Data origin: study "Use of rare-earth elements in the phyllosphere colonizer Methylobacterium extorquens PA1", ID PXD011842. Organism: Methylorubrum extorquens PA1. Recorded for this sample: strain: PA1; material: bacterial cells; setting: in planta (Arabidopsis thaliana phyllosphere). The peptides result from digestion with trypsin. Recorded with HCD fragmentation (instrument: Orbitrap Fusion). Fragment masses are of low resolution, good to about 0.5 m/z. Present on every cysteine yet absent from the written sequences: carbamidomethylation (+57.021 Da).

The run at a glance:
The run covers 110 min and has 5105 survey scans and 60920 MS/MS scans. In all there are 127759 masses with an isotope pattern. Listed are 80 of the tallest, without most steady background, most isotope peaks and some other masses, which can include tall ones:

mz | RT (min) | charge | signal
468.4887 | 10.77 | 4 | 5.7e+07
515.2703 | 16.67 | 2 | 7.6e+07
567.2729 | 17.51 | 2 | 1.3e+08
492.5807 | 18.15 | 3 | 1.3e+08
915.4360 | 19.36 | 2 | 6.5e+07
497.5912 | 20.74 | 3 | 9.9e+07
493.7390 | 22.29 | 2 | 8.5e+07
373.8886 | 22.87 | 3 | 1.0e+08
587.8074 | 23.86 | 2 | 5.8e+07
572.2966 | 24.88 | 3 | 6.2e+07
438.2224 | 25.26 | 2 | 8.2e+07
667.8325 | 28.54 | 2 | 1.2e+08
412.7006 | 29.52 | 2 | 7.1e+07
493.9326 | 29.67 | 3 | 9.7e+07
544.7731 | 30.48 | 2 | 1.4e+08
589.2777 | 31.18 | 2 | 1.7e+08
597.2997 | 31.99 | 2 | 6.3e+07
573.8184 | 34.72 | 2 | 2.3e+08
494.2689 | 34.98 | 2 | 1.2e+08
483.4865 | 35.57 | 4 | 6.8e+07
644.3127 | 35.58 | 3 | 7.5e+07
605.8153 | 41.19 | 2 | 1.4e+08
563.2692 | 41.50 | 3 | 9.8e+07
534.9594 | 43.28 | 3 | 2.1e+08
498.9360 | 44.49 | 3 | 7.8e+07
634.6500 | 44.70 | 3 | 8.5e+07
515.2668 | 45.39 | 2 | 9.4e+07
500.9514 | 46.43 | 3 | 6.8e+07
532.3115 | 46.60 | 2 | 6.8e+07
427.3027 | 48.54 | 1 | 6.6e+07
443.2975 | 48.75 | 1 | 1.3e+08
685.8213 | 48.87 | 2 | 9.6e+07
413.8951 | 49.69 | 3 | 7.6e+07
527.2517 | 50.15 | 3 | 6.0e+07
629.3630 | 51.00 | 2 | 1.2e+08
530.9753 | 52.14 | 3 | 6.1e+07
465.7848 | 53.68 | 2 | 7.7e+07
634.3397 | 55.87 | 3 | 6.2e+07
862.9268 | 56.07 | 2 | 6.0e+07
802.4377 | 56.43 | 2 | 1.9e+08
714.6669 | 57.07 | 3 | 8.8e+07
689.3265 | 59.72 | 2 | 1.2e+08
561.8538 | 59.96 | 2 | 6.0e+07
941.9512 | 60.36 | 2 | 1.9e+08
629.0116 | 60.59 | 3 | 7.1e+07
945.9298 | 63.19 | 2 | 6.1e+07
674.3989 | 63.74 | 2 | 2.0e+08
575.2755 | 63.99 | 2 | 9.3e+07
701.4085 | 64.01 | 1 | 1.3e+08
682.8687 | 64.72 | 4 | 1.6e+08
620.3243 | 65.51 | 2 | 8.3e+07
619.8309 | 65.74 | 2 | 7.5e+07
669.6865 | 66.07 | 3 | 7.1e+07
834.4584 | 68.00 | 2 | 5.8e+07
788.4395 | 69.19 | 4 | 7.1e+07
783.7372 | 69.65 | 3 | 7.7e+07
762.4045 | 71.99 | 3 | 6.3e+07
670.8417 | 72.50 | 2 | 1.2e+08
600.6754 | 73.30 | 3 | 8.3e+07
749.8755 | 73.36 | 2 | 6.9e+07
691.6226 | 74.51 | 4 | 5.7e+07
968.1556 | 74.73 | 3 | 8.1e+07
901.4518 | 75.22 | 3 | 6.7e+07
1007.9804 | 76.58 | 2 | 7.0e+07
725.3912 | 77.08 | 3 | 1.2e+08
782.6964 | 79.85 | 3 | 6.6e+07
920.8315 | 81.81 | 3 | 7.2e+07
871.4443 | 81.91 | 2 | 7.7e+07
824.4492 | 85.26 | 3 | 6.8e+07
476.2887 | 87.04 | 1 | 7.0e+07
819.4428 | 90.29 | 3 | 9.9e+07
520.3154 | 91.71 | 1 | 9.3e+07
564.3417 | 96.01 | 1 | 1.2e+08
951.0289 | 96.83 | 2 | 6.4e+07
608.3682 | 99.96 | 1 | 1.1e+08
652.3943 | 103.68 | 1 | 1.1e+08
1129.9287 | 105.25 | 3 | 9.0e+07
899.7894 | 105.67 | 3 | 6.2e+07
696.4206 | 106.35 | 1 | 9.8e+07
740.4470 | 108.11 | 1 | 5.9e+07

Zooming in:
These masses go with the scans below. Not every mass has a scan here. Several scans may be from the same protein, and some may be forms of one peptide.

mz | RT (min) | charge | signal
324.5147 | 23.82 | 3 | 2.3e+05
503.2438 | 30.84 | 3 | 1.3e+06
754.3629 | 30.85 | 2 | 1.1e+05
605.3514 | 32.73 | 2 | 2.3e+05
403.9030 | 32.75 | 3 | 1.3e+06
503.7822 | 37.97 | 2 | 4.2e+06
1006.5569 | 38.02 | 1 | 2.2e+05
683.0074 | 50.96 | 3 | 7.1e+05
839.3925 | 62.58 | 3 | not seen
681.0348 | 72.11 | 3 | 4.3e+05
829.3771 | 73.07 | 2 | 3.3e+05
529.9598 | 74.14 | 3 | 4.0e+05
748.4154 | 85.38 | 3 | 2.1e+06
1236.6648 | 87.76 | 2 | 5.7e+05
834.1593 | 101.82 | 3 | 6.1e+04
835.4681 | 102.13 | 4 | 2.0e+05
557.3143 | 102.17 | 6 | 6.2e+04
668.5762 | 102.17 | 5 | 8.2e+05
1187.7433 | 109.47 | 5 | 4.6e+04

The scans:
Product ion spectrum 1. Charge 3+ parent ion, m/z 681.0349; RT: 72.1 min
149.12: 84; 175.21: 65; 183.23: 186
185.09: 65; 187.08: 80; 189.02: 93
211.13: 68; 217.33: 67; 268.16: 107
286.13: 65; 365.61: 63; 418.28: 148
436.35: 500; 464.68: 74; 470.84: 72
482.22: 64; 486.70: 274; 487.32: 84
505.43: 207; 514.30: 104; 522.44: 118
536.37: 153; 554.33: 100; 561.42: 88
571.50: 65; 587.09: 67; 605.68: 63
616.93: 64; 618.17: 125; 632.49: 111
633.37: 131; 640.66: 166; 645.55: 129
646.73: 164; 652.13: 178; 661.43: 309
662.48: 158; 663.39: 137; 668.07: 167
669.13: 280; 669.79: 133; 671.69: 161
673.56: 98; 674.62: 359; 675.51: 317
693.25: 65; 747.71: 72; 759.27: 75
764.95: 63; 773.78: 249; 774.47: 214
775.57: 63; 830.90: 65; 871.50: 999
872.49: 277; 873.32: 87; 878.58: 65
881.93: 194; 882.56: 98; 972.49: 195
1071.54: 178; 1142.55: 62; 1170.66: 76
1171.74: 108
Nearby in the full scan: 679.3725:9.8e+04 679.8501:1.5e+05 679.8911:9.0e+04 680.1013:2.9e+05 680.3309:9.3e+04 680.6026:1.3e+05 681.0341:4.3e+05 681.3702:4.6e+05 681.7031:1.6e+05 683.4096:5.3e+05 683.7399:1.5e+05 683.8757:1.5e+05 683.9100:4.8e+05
Top hit: TFHQPFVDVVPIGVGATTR
Estimated probability: 0.99
Source protein: Light-independent protochlorophyllide reductase subunit B (bchB, A0AAX3WHG1, Methylorubrum extorquens)
Matched peaks: y(1) (175.21) | y(9)^2 (436.35) | b(8)^2 (486.70) | y(5)-H2O (487.32) | y(5) (505.43) | b(4) (514.30) | b(9)^2 (536.37) | y(13)-H2O^2 (633.37) | y(7) (661.43) | y(7) iso1 (662.48) | y(8) (774.47) | y(8) iso1 (775.57) | y(9) (871.50) | y(9) iso1 (872.49) | b(8) (972.49) | b(9) (1071.54) | b(10) (1170.66)

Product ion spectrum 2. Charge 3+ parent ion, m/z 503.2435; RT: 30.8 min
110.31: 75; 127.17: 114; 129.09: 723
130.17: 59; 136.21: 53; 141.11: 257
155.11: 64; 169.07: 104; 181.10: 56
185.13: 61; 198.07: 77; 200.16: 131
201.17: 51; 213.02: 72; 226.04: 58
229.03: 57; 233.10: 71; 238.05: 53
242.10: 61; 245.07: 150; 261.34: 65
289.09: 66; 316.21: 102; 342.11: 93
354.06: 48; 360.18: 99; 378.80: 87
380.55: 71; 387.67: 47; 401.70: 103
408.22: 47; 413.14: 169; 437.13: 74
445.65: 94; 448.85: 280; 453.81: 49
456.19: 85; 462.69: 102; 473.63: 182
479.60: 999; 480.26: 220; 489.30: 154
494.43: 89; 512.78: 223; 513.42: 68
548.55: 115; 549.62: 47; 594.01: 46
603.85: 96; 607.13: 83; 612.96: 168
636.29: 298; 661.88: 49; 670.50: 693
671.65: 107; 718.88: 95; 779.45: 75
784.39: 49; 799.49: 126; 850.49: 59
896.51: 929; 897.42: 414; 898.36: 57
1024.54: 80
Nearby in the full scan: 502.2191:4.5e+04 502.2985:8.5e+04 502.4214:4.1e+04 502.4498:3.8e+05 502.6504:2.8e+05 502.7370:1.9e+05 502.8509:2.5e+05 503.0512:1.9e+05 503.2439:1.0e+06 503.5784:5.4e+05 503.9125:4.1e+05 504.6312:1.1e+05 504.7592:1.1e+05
Top hit: APDEAKPYFENAR
Estimated probability: 0.99
Source protein: Putative metallo-beta-lactamase family protein (TK0001_3730, A0A2N9ASS6, Methylorubrum extorquens)
Matched peaks: a(2) (141.11) | b(2) (169.07) | y(4)^2 (245.07) | y(3)-H2O or y(8)^3 (342.11) | y(3) (360.18) | b(4) (413.14) | y(7)^2 (448.85) | a(5) (456.19) | y(12)^3 (479.60) | y(4) (489.30) | y(8)^2 (512.78) | y(9)^2 (548.55) | y(10)-H2O^2 (603.85) | y(10)^2 (612.96) | y(5) (636.29) | y(11)^2 (670.50) | y(12)^2 (718.88) | y(6) (799.49) | y(7) (896.51) | y(7) iso1 (897.42) | y(8) (1024.54)

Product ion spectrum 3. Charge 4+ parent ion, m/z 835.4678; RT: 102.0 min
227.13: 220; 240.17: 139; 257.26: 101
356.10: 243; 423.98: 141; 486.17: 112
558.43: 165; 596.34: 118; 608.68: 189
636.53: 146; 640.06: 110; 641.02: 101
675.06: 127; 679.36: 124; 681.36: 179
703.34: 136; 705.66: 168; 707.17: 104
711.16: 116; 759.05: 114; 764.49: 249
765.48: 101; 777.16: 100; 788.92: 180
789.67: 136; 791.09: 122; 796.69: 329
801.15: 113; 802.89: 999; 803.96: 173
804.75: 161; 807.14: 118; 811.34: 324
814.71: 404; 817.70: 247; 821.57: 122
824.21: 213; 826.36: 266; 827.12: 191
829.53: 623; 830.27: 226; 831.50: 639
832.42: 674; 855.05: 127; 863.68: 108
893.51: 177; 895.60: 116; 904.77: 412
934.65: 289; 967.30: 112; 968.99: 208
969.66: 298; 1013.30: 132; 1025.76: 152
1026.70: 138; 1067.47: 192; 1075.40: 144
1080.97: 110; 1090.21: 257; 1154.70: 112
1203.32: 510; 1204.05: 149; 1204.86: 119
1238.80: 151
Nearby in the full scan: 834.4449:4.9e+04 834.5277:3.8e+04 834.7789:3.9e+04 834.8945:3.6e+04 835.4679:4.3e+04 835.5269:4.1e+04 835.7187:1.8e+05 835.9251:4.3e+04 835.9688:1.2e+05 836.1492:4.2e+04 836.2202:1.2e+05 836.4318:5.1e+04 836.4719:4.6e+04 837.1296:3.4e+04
Top hit: VPAALALAGVAPEEIETVLLTHLHPDHAGGLVK
Estimated probability: 0.99
Source protein: Putative metallo-beta-lactamase family protein (TK0001_3730, A0A2N9ASS6, Methylorubrum extorquens)
Matched peaks: a(3) (240.17) | b(7) (636.53) | y(7) (681.36) | b(9) (764.49) | b(9) iso1 (765.48) | y(8) (796.69) | y(22)^3 (802.89) | y(23)^3 (826.36) | b(10) (863.68) | y(9) (893.51) | y(17)^2 (904.77) | b(11) (934.65) | y(18)^2 (968.99) | y(19)^2 (1025.76) | y(20)^2 (1090.21) | y(21)^2 (1154.70) | y(22)^2 (1203.32) | y(23)^2 (1238.80)

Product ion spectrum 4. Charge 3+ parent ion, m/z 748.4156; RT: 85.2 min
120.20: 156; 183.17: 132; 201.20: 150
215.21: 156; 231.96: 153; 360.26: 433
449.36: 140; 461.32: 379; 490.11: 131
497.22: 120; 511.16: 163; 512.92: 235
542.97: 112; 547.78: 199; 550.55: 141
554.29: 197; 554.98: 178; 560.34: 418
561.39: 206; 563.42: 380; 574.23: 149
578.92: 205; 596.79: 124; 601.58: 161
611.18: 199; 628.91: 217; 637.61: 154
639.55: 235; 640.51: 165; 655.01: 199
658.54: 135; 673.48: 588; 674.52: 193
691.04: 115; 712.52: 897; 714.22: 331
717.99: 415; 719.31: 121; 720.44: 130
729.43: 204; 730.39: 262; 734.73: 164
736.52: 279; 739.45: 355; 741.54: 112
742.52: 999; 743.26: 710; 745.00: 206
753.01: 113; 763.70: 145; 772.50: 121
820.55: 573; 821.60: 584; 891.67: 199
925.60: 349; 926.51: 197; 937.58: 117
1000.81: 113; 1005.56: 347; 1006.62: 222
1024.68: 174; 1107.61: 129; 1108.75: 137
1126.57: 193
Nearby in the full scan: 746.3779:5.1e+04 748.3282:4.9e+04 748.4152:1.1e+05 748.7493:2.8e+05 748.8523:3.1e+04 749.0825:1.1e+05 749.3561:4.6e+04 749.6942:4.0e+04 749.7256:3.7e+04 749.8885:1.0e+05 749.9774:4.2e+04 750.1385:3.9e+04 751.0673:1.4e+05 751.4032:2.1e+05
Top hit: AGFRPEAPVVTLNAFLVTGAGR
Estimated probability: 0.99
Source protein: Putative metallo-beta-lactamase family protein (TK0001_3730, A0A2N9ASS6, Methylorubrum extorquens)
Matched peaks: immonium F (120.20) | y(2)-NH3 (215.21) | y(4) (360.26) | y(5) (461.32) | b(10)^2 (512.92) | y(6) (560.34) | y(6) iso1 (561.39) | b(11)^2 (563.42) | y(12)-H2O^2 (601.58) | y(7) (673.48) | y(7) iso1 (674.52) | b(14)^2 (712.52) | b(7) (729.43) | parent-H2O^3 (742.52) | y(8) (820.55) | y(9) (891.67) | b(9) (925.60) | b(9) iso1 (926.51) | y(10) (1005.56) | b(10) (1024.68) | b(11)-H2O (1107.61)

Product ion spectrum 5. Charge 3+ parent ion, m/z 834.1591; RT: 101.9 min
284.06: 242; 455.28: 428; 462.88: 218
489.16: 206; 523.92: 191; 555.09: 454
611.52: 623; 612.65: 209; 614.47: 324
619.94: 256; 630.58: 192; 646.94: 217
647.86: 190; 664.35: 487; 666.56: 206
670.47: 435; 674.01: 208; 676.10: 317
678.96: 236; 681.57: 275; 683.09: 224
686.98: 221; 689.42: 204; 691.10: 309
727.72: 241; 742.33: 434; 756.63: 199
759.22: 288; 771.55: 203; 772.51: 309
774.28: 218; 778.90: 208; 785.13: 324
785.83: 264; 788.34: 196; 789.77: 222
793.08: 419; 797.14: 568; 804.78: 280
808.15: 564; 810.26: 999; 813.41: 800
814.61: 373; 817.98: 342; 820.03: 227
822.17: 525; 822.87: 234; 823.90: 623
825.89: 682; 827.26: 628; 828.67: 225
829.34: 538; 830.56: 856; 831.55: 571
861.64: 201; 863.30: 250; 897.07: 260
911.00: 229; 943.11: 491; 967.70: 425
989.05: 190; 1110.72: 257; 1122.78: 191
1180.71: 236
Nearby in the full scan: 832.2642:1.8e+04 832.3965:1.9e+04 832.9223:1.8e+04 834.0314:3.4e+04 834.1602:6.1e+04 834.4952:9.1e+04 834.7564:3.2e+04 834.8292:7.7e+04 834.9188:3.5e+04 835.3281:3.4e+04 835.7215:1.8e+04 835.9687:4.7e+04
Top hit: RLLDGLGIAVNVVAPLGATPADLVR
Estimated probability: 0.90
Source protein: Light-independent protochlorophyllide reductase subunit B (bchB, A0AAX3WHG1, Methylorubrum extorquens)
Matched peaks: b(9)^2 (455.28) | b(12)^2 (611.52) | y(6) (670.47) | y(7) (771.55) | b(11) (1122.78) | y(12) (1180.71)

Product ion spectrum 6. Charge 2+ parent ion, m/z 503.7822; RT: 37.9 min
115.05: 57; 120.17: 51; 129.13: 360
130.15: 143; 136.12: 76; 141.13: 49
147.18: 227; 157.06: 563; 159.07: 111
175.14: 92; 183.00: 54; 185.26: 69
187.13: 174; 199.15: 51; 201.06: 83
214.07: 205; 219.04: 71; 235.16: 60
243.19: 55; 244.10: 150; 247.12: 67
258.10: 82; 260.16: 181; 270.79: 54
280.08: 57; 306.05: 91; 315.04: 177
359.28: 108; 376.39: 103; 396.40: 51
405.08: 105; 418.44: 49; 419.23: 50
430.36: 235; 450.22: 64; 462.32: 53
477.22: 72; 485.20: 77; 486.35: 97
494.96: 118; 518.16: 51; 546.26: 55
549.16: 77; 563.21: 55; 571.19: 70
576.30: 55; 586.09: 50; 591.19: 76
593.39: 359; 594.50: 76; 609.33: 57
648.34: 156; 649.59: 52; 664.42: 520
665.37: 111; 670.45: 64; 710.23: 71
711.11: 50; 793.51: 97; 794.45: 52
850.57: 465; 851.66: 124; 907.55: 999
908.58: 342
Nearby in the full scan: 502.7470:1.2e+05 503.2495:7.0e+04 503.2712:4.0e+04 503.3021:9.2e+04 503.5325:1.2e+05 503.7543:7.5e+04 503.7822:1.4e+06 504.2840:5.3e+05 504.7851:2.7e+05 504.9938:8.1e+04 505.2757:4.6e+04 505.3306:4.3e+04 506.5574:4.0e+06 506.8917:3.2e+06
Top hit: VGGEAYAVIK
Estimated probability: 0.99
Source protein: Molybdenum-pterin binding protein (BK022_02845, A0A1S1PBG1, Methylorubrum extorquens)
Matched peaks: a(2) (129.13) | immonium Y (136.12) | y(1) (147.18) | b(2) (157.06) | b(3) (214.07) | y(2)-NH3 (243.19) | y(2) (260.16) | y(3) (359.28) | y(4) (430.36) | parent-H2O^2 (494.96) | y(5)-NH3 (576.30) | y(5) (593.39) | y(5) iso1 (594.50) | b(7) (648.34) | y(6) (664.42) | y(6) iso1 (665.37) | y(7) (793.51) | y(7) iso1 (794.45) | y(8) (850.57) | y(8) iso1 (851.66) | y(9) (907.55) | y(9) iso1 (908.58)

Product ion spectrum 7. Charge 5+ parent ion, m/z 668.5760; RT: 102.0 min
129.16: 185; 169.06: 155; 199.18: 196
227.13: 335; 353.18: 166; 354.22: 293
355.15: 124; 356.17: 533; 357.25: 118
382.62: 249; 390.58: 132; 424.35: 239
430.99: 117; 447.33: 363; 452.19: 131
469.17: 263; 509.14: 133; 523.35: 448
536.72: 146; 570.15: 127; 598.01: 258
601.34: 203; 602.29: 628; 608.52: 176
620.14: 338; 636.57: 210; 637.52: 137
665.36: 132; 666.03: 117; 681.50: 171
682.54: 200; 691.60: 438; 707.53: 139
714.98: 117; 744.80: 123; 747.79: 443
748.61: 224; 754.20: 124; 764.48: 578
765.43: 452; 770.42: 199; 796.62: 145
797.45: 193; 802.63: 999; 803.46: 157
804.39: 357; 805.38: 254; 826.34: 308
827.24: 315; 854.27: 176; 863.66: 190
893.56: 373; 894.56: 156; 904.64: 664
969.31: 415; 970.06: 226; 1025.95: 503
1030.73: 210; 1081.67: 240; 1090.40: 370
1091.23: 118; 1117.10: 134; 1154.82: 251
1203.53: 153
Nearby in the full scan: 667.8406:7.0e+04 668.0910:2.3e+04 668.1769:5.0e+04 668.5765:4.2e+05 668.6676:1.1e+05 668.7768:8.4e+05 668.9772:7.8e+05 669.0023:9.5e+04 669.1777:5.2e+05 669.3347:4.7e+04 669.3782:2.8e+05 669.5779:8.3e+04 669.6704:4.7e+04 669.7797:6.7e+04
Same neutral mass as scan 3, at another charge and at about the same time. Shared peaks include that scan's y(17)^2, y(18)^2, y(19)^2, y(20)^2, y(21)^2, y(22)^2, y(22)^3 and y(23)^3.
Top hit: VPAALALAGVAPEEIETVLLTHLHPDHAGGLVK
Estimated probability: 0.99
Source protein: Putative metallo-beta-lactamase family protein (TK0001_3730, A0A2N9ASS6, Methylorubrum extorquens)
Matched peaks: y(1)-H2O (129.16) | a(2) (169.06) | a(5) (424.35) | y(9)^2 (447.33) | b(5) (452.19) | b(6) (523.35) | b(7) (636.57) | parent-H2O^5 (665.36) | y(7) (681.50) | y(13)^2 (691.60) | b(8) (707.53) | b(9) (764.48) | y(21)^3 (770.42) | y(8) or y(22)-H2O^3 (796.62) | y(22)^3 (802.63) | y(15)^2 (804.39) | y(23)^3 (826.34) | y(16)^2 (854.27) | b(10) (863.66) | y(9) (893.56) | y(9) iso1 (894.56) | y(17)^2 (904.64) | y(18)^2 (969.31) | y(19)^2 (1025.95) | y(20)^2 (1090.40) | y(21)^2 (1154.82) | y(22)^2 (1203.53)

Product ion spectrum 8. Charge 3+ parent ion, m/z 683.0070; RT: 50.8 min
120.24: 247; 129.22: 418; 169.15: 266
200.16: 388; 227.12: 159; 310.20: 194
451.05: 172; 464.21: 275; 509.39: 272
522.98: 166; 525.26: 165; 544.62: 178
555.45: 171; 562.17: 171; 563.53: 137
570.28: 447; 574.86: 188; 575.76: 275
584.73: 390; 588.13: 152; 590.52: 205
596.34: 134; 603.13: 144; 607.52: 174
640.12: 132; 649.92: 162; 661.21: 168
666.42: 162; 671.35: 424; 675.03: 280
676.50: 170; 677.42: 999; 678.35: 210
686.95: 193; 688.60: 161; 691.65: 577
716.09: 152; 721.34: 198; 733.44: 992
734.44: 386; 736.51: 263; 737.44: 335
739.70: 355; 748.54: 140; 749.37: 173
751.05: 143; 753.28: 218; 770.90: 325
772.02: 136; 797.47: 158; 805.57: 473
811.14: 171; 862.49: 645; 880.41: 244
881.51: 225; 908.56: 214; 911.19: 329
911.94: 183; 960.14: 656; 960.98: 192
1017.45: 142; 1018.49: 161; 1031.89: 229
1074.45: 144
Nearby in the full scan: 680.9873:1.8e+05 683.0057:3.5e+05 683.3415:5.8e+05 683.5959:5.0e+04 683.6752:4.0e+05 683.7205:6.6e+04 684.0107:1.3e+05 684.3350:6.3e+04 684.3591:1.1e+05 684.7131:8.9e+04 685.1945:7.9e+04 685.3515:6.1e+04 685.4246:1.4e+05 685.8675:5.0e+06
Top hit: KPVLIDSGYGHFGPDTMGR
Estimated probability: 0.99
Source protein: Putative metallo-beta-lactamase family protein (TK0001_3730, A0A2N9ASS6, Methylorubrum extorquens)
Matched peaks: immonium F (120.24) | y(4) (464.21) | y(9)^2 (509.39) | b(11)^2 (584.73) | b(6) (666.42) | y(6) (676.50) | y(13)^2 (691.65) | y(7) (733.44) | y(7) iso1 (734.44) | b(7)-NH3 (736.51) | b(7) (753.28) | y(15)^2 (805.57) | y(8) (880.41) | b(17)^2 (908.56) | y(17)^2 (911.19) | y(18)^2 (960.14) | y(9) (1017.45) | y(10) (1074.45)

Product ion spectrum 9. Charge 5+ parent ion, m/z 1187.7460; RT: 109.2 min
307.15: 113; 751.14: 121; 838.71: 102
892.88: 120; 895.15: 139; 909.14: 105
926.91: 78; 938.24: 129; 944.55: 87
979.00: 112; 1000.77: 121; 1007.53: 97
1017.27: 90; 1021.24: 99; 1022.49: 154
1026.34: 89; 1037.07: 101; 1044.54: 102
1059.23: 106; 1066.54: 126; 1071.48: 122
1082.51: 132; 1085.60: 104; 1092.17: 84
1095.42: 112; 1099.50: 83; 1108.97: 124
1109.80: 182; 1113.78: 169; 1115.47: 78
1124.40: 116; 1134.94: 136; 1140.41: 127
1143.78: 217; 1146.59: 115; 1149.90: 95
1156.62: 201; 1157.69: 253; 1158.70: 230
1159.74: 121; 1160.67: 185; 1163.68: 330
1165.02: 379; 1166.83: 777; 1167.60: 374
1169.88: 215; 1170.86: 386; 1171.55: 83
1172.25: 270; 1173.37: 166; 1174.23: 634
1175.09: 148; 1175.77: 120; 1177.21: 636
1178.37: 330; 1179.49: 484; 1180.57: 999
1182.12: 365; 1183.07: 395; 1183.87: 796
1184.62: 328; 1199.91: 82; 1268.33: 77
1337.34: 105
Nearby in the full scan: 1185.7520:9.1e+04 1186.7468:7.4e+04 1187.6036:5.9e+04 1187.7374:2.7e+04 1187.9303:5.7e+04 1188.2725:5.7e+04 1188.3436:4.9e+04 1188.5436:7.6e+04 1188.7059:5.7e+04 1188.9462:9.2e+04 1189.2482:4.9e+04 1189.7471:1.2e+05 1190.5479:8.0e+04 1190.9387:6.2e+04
Top hit: no peptide assigned

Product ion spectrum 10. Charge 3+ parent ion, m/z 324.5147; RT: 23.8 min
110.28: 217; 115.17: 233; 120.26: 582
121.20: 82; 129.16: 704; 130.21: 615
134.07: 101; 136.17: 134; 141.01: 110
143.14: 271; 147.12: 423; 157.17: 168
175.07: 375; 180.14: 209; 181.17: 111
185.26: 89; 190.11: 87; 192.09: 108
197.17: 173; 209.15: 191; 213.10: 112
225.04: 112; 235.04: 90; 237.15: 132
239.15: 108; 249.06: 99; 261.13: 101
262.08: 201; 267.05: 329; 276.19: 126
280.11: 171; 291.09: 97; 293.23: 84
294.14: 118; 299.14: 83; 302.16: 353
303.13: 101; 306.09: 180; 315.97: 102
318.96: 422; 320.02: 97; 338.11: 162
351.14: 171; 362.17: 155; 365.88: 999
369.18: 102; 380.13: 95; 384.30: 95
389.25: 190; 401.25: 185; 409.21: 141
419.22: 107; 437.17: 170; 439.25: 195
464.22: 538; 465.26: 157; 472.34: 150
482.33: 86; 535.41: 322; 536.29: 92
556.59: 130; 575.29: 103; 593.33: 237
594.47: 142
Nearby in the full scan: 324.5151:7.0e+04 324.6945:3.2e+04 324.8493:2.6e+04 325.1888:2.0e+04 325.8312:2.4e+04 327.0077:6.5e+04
Top hit: VAAHELGFK
Estimated probability: 0.99
Source protein: Light-independent protochlorophyllide reductase subunit B (bchB, A0AAX3WHG1, Methylorubrum extorquens)
Matched peaks: immonium F (120.26) | y(1)-H2O (129.16) | y(1) (147.12) | b(4)^2 (190.11) | y(2) (294.14) | b(6)-H2O^2 (302.16) | y(3) (351.14) | y(6)^2 (365.88) | y(7)^2 (401.25) | y(4) (464.22) | y(4) iso1 (465.26) | y(5) (593.33)

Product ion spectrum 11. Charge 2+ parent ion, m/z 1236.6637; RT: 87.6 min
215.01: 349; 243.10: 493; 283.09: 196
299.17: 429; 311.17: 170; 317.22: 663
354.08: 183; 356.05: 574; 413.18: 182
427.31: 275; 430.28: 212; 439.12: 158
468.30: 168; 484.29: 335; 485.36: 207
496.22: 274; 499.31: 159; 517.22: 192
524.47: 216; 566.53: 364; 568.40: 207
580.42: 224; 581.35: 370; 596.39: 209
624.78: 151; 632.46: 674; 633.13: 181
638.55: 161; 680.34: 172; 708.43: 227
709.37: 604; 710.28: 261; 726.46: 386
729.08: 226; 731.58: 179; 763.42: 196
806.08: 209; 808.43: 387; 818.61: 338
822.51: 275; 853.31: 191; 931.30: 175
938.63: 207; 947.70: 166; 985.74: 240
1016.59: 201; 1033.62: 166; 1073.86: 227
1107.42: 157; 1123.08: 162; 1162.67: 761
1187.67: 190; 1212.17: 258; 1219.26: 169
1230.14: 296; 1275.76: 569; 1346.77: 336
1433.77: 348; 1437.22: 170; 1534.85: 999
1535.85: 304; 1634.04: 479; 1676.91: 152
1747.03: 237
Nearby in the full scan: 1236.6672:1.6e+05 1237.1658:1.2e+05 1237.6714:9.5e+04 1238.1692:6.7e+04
Top hit: IEIANGQIVTSAITNESVDSLGLK
Estimated probability: 0.99
Source protein: Molybdenum-pterin binding protein (BK022_02845, A0A1S1PBG1, Methylorubrum extorquens)
Matched peaks: b(2) (243.10) | y(3)-H2O (299.17) | y(3) (317.22) | b(4) (427.31) | y(4) (430.28) | y(5)-H2O (499.31) | b(5)-NH3 (524.47) | b(6)-H2O (580.42) | b(6)-NH3 (581.35) | y(6) (632.46) | y(12)^2 (638.55) | b(7)-H2O (708.43) | b(7)-NH3 (709.37) | b(7)-NH3 iso1 (710.28) | b(7) (726.46) | y(7) (731.58) | y(8) (818.61) | b(8)-NH3 (822.51) | b(9) (938.63) | y(9) (947.70) | y(11) (1162.67) | y(12) (1275.76) | y(13) (1346.77) | y(14) (1433.77) | y(15) (1534.85) | y(15) iso1 (1535.85) | y(16) (1634.04) | y(17) (1747.03)

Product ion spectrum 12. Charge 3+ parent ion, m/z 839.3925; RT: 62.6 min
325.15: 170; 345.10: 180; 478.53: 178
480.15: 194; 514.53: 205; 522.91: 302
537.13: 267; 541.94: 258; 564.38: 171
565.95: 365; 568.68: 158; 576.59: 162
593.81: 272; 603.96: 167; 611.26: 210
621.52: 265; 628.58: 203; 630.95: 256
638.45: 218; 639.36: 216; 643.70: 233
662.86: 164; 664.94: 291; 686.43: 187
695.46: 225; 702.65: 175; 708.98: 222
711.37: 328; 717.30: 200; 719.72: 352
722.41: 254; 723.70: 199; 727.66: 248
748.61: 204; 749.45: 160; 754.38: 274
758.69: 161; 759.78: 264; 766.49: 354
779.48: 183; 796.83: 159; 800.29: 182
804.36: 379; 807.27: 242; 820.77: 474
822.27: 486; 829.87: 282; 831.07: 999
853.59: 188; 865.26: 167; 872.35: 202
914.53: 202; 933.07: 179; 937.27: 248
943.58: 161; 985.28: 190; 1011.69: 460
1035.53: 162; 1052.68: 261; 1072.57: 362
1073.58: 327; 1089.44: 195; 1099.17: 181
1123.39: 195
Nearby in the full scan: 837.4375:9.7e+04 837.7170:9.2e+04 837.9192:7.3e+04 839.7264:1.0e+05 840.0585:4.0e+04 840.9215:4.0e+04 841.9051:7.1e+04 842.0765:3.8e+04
Top hit: unassigned

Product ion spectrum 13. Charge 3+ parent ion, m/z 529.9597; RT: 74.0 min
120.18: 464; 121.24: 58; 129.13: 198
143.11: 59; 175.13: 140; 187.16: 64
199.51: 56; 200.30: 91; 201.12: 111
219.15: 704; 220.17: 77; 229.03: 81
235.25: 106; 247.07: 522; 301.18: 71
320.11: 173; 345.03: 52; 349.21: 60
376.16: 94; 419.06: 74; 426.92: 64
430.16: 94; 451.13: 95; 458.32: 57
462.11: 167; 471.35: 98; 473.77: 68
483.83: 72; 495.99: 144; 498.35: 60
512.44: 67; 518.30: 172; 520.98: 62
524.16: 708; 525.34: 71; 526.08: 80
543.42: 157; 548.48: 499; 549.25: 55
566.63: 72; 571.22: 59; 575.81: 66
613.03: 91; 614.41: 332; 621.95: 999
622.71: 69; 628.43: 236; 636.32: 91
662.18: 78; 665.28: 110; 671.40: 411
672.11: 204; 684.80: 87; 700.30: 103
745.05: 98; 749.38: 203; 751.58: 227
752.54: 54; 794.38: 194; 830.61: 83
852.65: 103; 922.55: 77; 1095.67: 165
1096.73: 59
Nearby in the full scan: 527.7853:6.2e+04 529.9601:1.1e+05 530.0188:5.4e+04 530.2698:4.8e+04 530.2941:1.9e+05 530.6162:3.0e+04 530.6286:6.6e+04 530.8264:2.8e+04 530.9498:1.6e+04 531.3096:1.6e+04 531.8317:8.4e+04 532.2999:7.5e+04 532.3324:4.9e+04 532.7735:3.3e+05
Top hit: VFVFGDATHALALAR
Estimated probability: 0.99
Source protein: Light-independent protochlorophyllide reductase subunit B (bchB, A0AAX3WHG1, Methylorubrum extorquens)
Matched peaks: immonium F (120.18) | y(1) (175.13) | a(2) (219.15) | b(2)-H2O or y(2)-NH3 (229.03) | b(2) (247.07) | y(7)^2 (376.16) | y(8)^2 (426.92) | y(4) (430.16) | y(9)^2 (462.11) | parent-H2O^3 (524.16) | y(5) (543.42) | y(11)^2 (548.48) | y(12)-H2O^2 (613.03) | y(6) (614.41) | y(12)^2 (621.95) | b(6) (665.28) | y(13)^2 (671.40) | b(13)^2 (672.11) | y(14)^2 (745.05) | y(7) (751.58) | y(7) iso1 (752.54) | y(8) (852.65) | y(11) (1095.67) | y(11) iso1 (1096.73)

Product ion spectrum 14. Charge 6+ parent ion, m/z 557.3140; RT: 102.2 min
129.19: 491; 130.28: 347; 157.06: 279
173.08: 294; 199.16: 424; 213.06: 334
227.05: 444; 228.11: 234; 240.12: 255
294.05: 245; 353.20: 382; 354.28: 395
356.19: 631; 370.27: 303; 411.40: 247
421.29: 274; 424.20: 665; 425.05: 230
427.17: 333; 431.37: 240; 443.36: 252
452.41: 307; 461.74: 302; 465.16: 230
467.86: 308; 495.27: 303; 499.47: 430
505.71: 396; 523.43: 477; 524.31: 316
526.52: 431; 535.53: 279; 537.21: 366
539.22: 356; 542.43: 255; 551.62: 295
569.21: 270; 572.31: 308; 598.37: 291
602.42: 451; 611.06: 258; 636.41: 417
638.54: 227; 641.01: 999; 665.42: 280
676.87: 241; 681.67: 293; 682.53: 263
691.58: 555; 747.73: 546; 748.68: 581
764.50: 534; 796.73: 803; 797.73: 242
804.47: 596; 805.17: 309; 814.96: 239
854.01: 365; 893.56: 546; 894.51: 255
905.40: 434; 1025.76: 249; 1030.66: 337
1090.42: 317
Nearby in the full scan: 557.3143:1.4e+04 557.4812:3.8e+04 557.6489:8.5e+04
Same neutral mass as scan 3, in a different charge state and at about the same time. Shared peaks include scan 3's b(7), b(9), y(9), y(19)^2 and y(20)^2.
Top hit: VPAALALAGVAPEEIETVLLTHLHPDHAGGLVK
Estimated probability: 0.99
Source protein: Putative metallo-beta-lactamase family protein (TK0001_3730, A0A2N9ASS6, Methylorubrum extorquens)
Matched peaks: y(1)-H2O (129.19) | b(5) (452.41) | b(6) (523.43) | b(7) (636.41) | y(13)^2 (691.58) | b(9) (764.50) | y(16)^2 (854.01) | y(9) (893.56) | y(9) iso1 (894.51) | y(19)^2 (1025.76) | y(10) (1030.66) | y(20)^2 (1090.42)

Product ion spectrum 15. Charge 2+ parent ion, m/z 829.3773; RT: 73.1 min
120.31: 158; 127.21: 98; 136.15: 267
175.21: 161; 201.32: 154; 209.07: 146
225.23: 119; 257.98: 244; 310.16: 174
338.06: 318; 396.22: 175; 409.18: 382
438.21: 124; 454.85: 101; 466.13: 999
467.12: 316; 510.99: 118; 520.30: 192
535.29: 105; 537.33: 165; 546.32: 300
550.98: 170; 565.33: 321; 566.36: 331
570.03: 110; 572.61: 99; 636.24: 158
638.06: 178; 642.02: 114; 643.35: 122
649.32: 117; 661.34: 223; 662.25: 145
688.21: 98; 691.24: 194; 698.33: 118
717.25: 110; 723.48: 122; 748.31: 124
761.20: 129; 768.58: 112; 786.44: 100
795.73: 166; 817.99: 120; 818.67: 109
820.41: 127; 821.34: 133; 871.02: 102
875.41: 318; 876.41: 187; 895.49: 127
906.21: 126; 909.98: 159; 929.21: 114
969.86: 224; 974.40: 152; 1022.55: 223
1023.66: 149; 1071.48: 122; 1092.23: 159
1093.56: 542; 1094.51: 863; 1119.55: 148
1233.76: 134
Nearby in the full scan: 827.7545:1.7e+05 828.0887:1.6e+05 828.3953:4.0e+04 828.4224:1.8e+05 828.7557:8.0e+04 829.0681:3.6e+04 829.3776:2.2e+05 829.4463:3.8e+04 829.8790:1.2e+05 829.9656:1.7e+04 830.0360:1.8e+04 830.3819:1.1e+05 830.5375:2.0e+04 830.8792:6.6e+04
Top hit: [Gln->pyro-Glu]-QPEAGVAFDVDGDQAR
Estimated probability: 0.99
Source protein: Putative metallo-beta-lactamase family protein (TK0001_3730, A0A2N9ASS6, Methylorubrum extorquens)
Matched peaks: y(1) (175.21) | b(2) (209.07) | a(3) (310.16) | b(3) (338.06) | b(4) (409.18) | a(5) or y(8)^2 (438.21) | b(5) (466.13) | b(5) iso1 (467.12) | a(6) (537.33) | y(5) (546.32) | b(6) (565.33) | b(7) (636.24) | y(6)-H2O (643.35) | y(6) (661.34) | parent-H2O^2 (820.41) | y(8) (875.41) | y(8) iso1 (876.41) | y(9) (1022.55) | y(9) iso1 (1023.66) | y(10) (1093.56) | b(11)-H2O (1094.51)

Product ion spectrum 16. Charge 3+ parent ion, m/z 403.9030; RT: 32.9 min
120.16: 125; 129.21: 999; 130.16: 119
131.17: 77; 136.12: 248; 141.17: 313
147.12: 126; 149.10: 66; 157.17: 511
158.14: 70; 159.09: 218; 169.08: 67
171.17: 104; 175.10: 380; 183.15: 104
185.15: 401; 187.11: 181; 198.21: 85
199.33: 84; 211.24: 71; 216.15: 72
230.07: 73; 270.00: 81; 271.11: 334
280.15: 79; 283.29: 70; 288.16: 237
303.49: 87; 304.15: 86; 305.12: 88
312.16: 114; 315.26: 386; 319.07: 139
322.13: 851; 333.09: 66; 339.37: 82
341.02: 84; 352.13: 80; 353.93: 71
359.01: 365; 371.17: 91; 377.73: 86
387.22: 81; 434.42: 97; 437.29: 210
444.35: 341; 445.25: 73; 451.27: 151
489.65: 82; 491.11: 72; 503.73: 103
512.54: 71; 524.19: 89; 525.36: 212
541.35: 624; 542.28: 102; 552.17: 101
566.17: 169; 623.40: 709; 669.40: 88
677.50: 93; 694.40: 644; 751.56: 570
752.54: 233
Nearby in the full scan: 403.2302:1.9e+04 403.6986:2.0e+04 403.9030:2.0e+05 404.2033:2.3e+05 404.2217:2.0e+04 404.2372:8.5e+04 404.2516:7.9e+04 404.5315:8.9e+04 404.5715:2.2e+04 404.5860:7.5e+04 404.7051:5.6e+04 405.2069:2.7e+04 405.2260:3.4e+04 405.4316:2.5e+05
Top hit: ADGSKPLPGVLR
Estimated probability: 0.99
Source protein: Putative metallo-beta-lactamase family protein (TK0001_3730, A0A2N9ASS6, Methylorubrum extorquens)
Matched peaks: y(1)-H2O (157.17) | a(2) (159.09) | b(2)-H2O (169.08) | y(1) (175.10) | b(2) (187.11) | a(3) (216.15) | b(5)^2 (230.07) | y(2) (288.16) | y(3) (387.22) | y(4) (444.35) | y(4) iso1 (445.25) | y(10)^2 (512.54) | y(5) (541.35) | y(5) iso1 (542.28) | b(7) (669.40) | y(7) (751.56) | y(7) iso1 (752.54)

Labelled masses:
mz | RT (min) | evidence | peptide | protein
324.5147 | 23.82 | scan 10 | VAAHELGFK | bchB
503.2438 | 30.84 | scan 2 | APDEAKPYFENAR | Putative metallo-beta-lactamase family protein (A0A2N9ASS6)
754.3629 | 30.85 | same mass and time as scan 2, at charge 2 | APDEAKPYFENAR | Putative metallo-beta-lactamase family protein (A0A2N9ASS6)
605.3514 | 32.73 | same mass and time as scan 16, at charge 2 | ADGSKPLPGVLR | Putative metallo-beta-lactamase family protein (A0A2N9ASS6)
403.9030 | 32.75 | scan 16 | ADGSKPLPGVLR | Putative metallo-beta-lactamase family protein (A0A2N9ASS6)
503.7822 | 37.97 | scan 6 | VGGEAYAVIK | Molybdenum-pterin binding protein (A0A1S1PBG1)
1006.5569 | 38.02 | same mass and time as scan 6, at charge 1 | VGGEAYAVIK | Molybdenum-pterin binding protein (A0A1S1PBG1)
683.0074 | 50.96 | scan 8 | KPVLIDSGYGHFGPDTMGR | Putative metallo-beta-lactamase family protein (A0A2N9ASS6)
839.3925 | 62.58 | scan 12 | unknown | -
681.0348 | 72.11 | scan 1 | TFHQPFVDVVPIGVGATTR | bchB
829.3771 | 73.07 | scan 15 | [Gln->pyro-Glu]-QPEAGVAFDVDGDQAR | Putative metallo-beta-lactamase family protein (A0A2N9ASS6)
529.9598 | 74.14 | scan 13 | VFVFGDATHALALAR | bchB
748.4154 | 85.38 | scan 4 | AGFRPEAPVVTLNAFLVTGAGR | Putative metallo-beta-lactamase family protein (A0A2N9ASS6)
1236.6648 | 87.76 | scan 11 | IEIANGQIVTSAITNESVDSLGLK | Molybdenum-pterin binding protein (A0A1S1PBG1)
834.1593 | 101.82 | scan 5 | RLLDGLGIAVNVVAPLGATPADLVR | bchB
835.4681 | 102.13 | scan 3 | VPAALALAGVAPEEIETVLLTHLHPDHAGGLVK | Putative metallo-beta-lactamase family protein (A0A2N9ASS6)
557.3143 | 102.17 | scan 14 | VPAALALAGVAPEEIETVLLTHLHPDHAGGLVK | Putative metallo-beta-lactamase family protein (A0A2N9ASS6)
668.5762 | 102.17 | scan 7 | VPAALALAGVAPEEIETVLLTHLHPDHAGGLVK | Putative metallo-beta-lactamase family protein (A0A2N9ASS6)
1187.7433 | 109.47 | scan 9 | unknown | -

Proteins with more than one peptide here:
- Scans 1, 5, 10 and 13: 4 peptides of Light-independent protochlorophyllide reductase subunit B (bchB, A0AAX3WHG1, Methylorubrum extorquens). These scans cover residues 182-206, 231-249 and 290-313 of its 531 residues.
- Scans 2, 3, 4, 7, 8, 14, 15 and 16: 6 peptides of Putative metallo-beta-lactamase family protein (TK0001_3730, A0A2N9ASS6, Methylorubrum extorquens). These scans cover residues 2-13, 50-123, 154-166 and 228-243 of its 293 residues.
- Scans 6 and 11: 2 peptides of Molybdenum-pterin binding protein (BK022_02845, A0A1S1PBG1, Methylorubrum extorquens). These scans cover residues 27-60 of its 69 residues.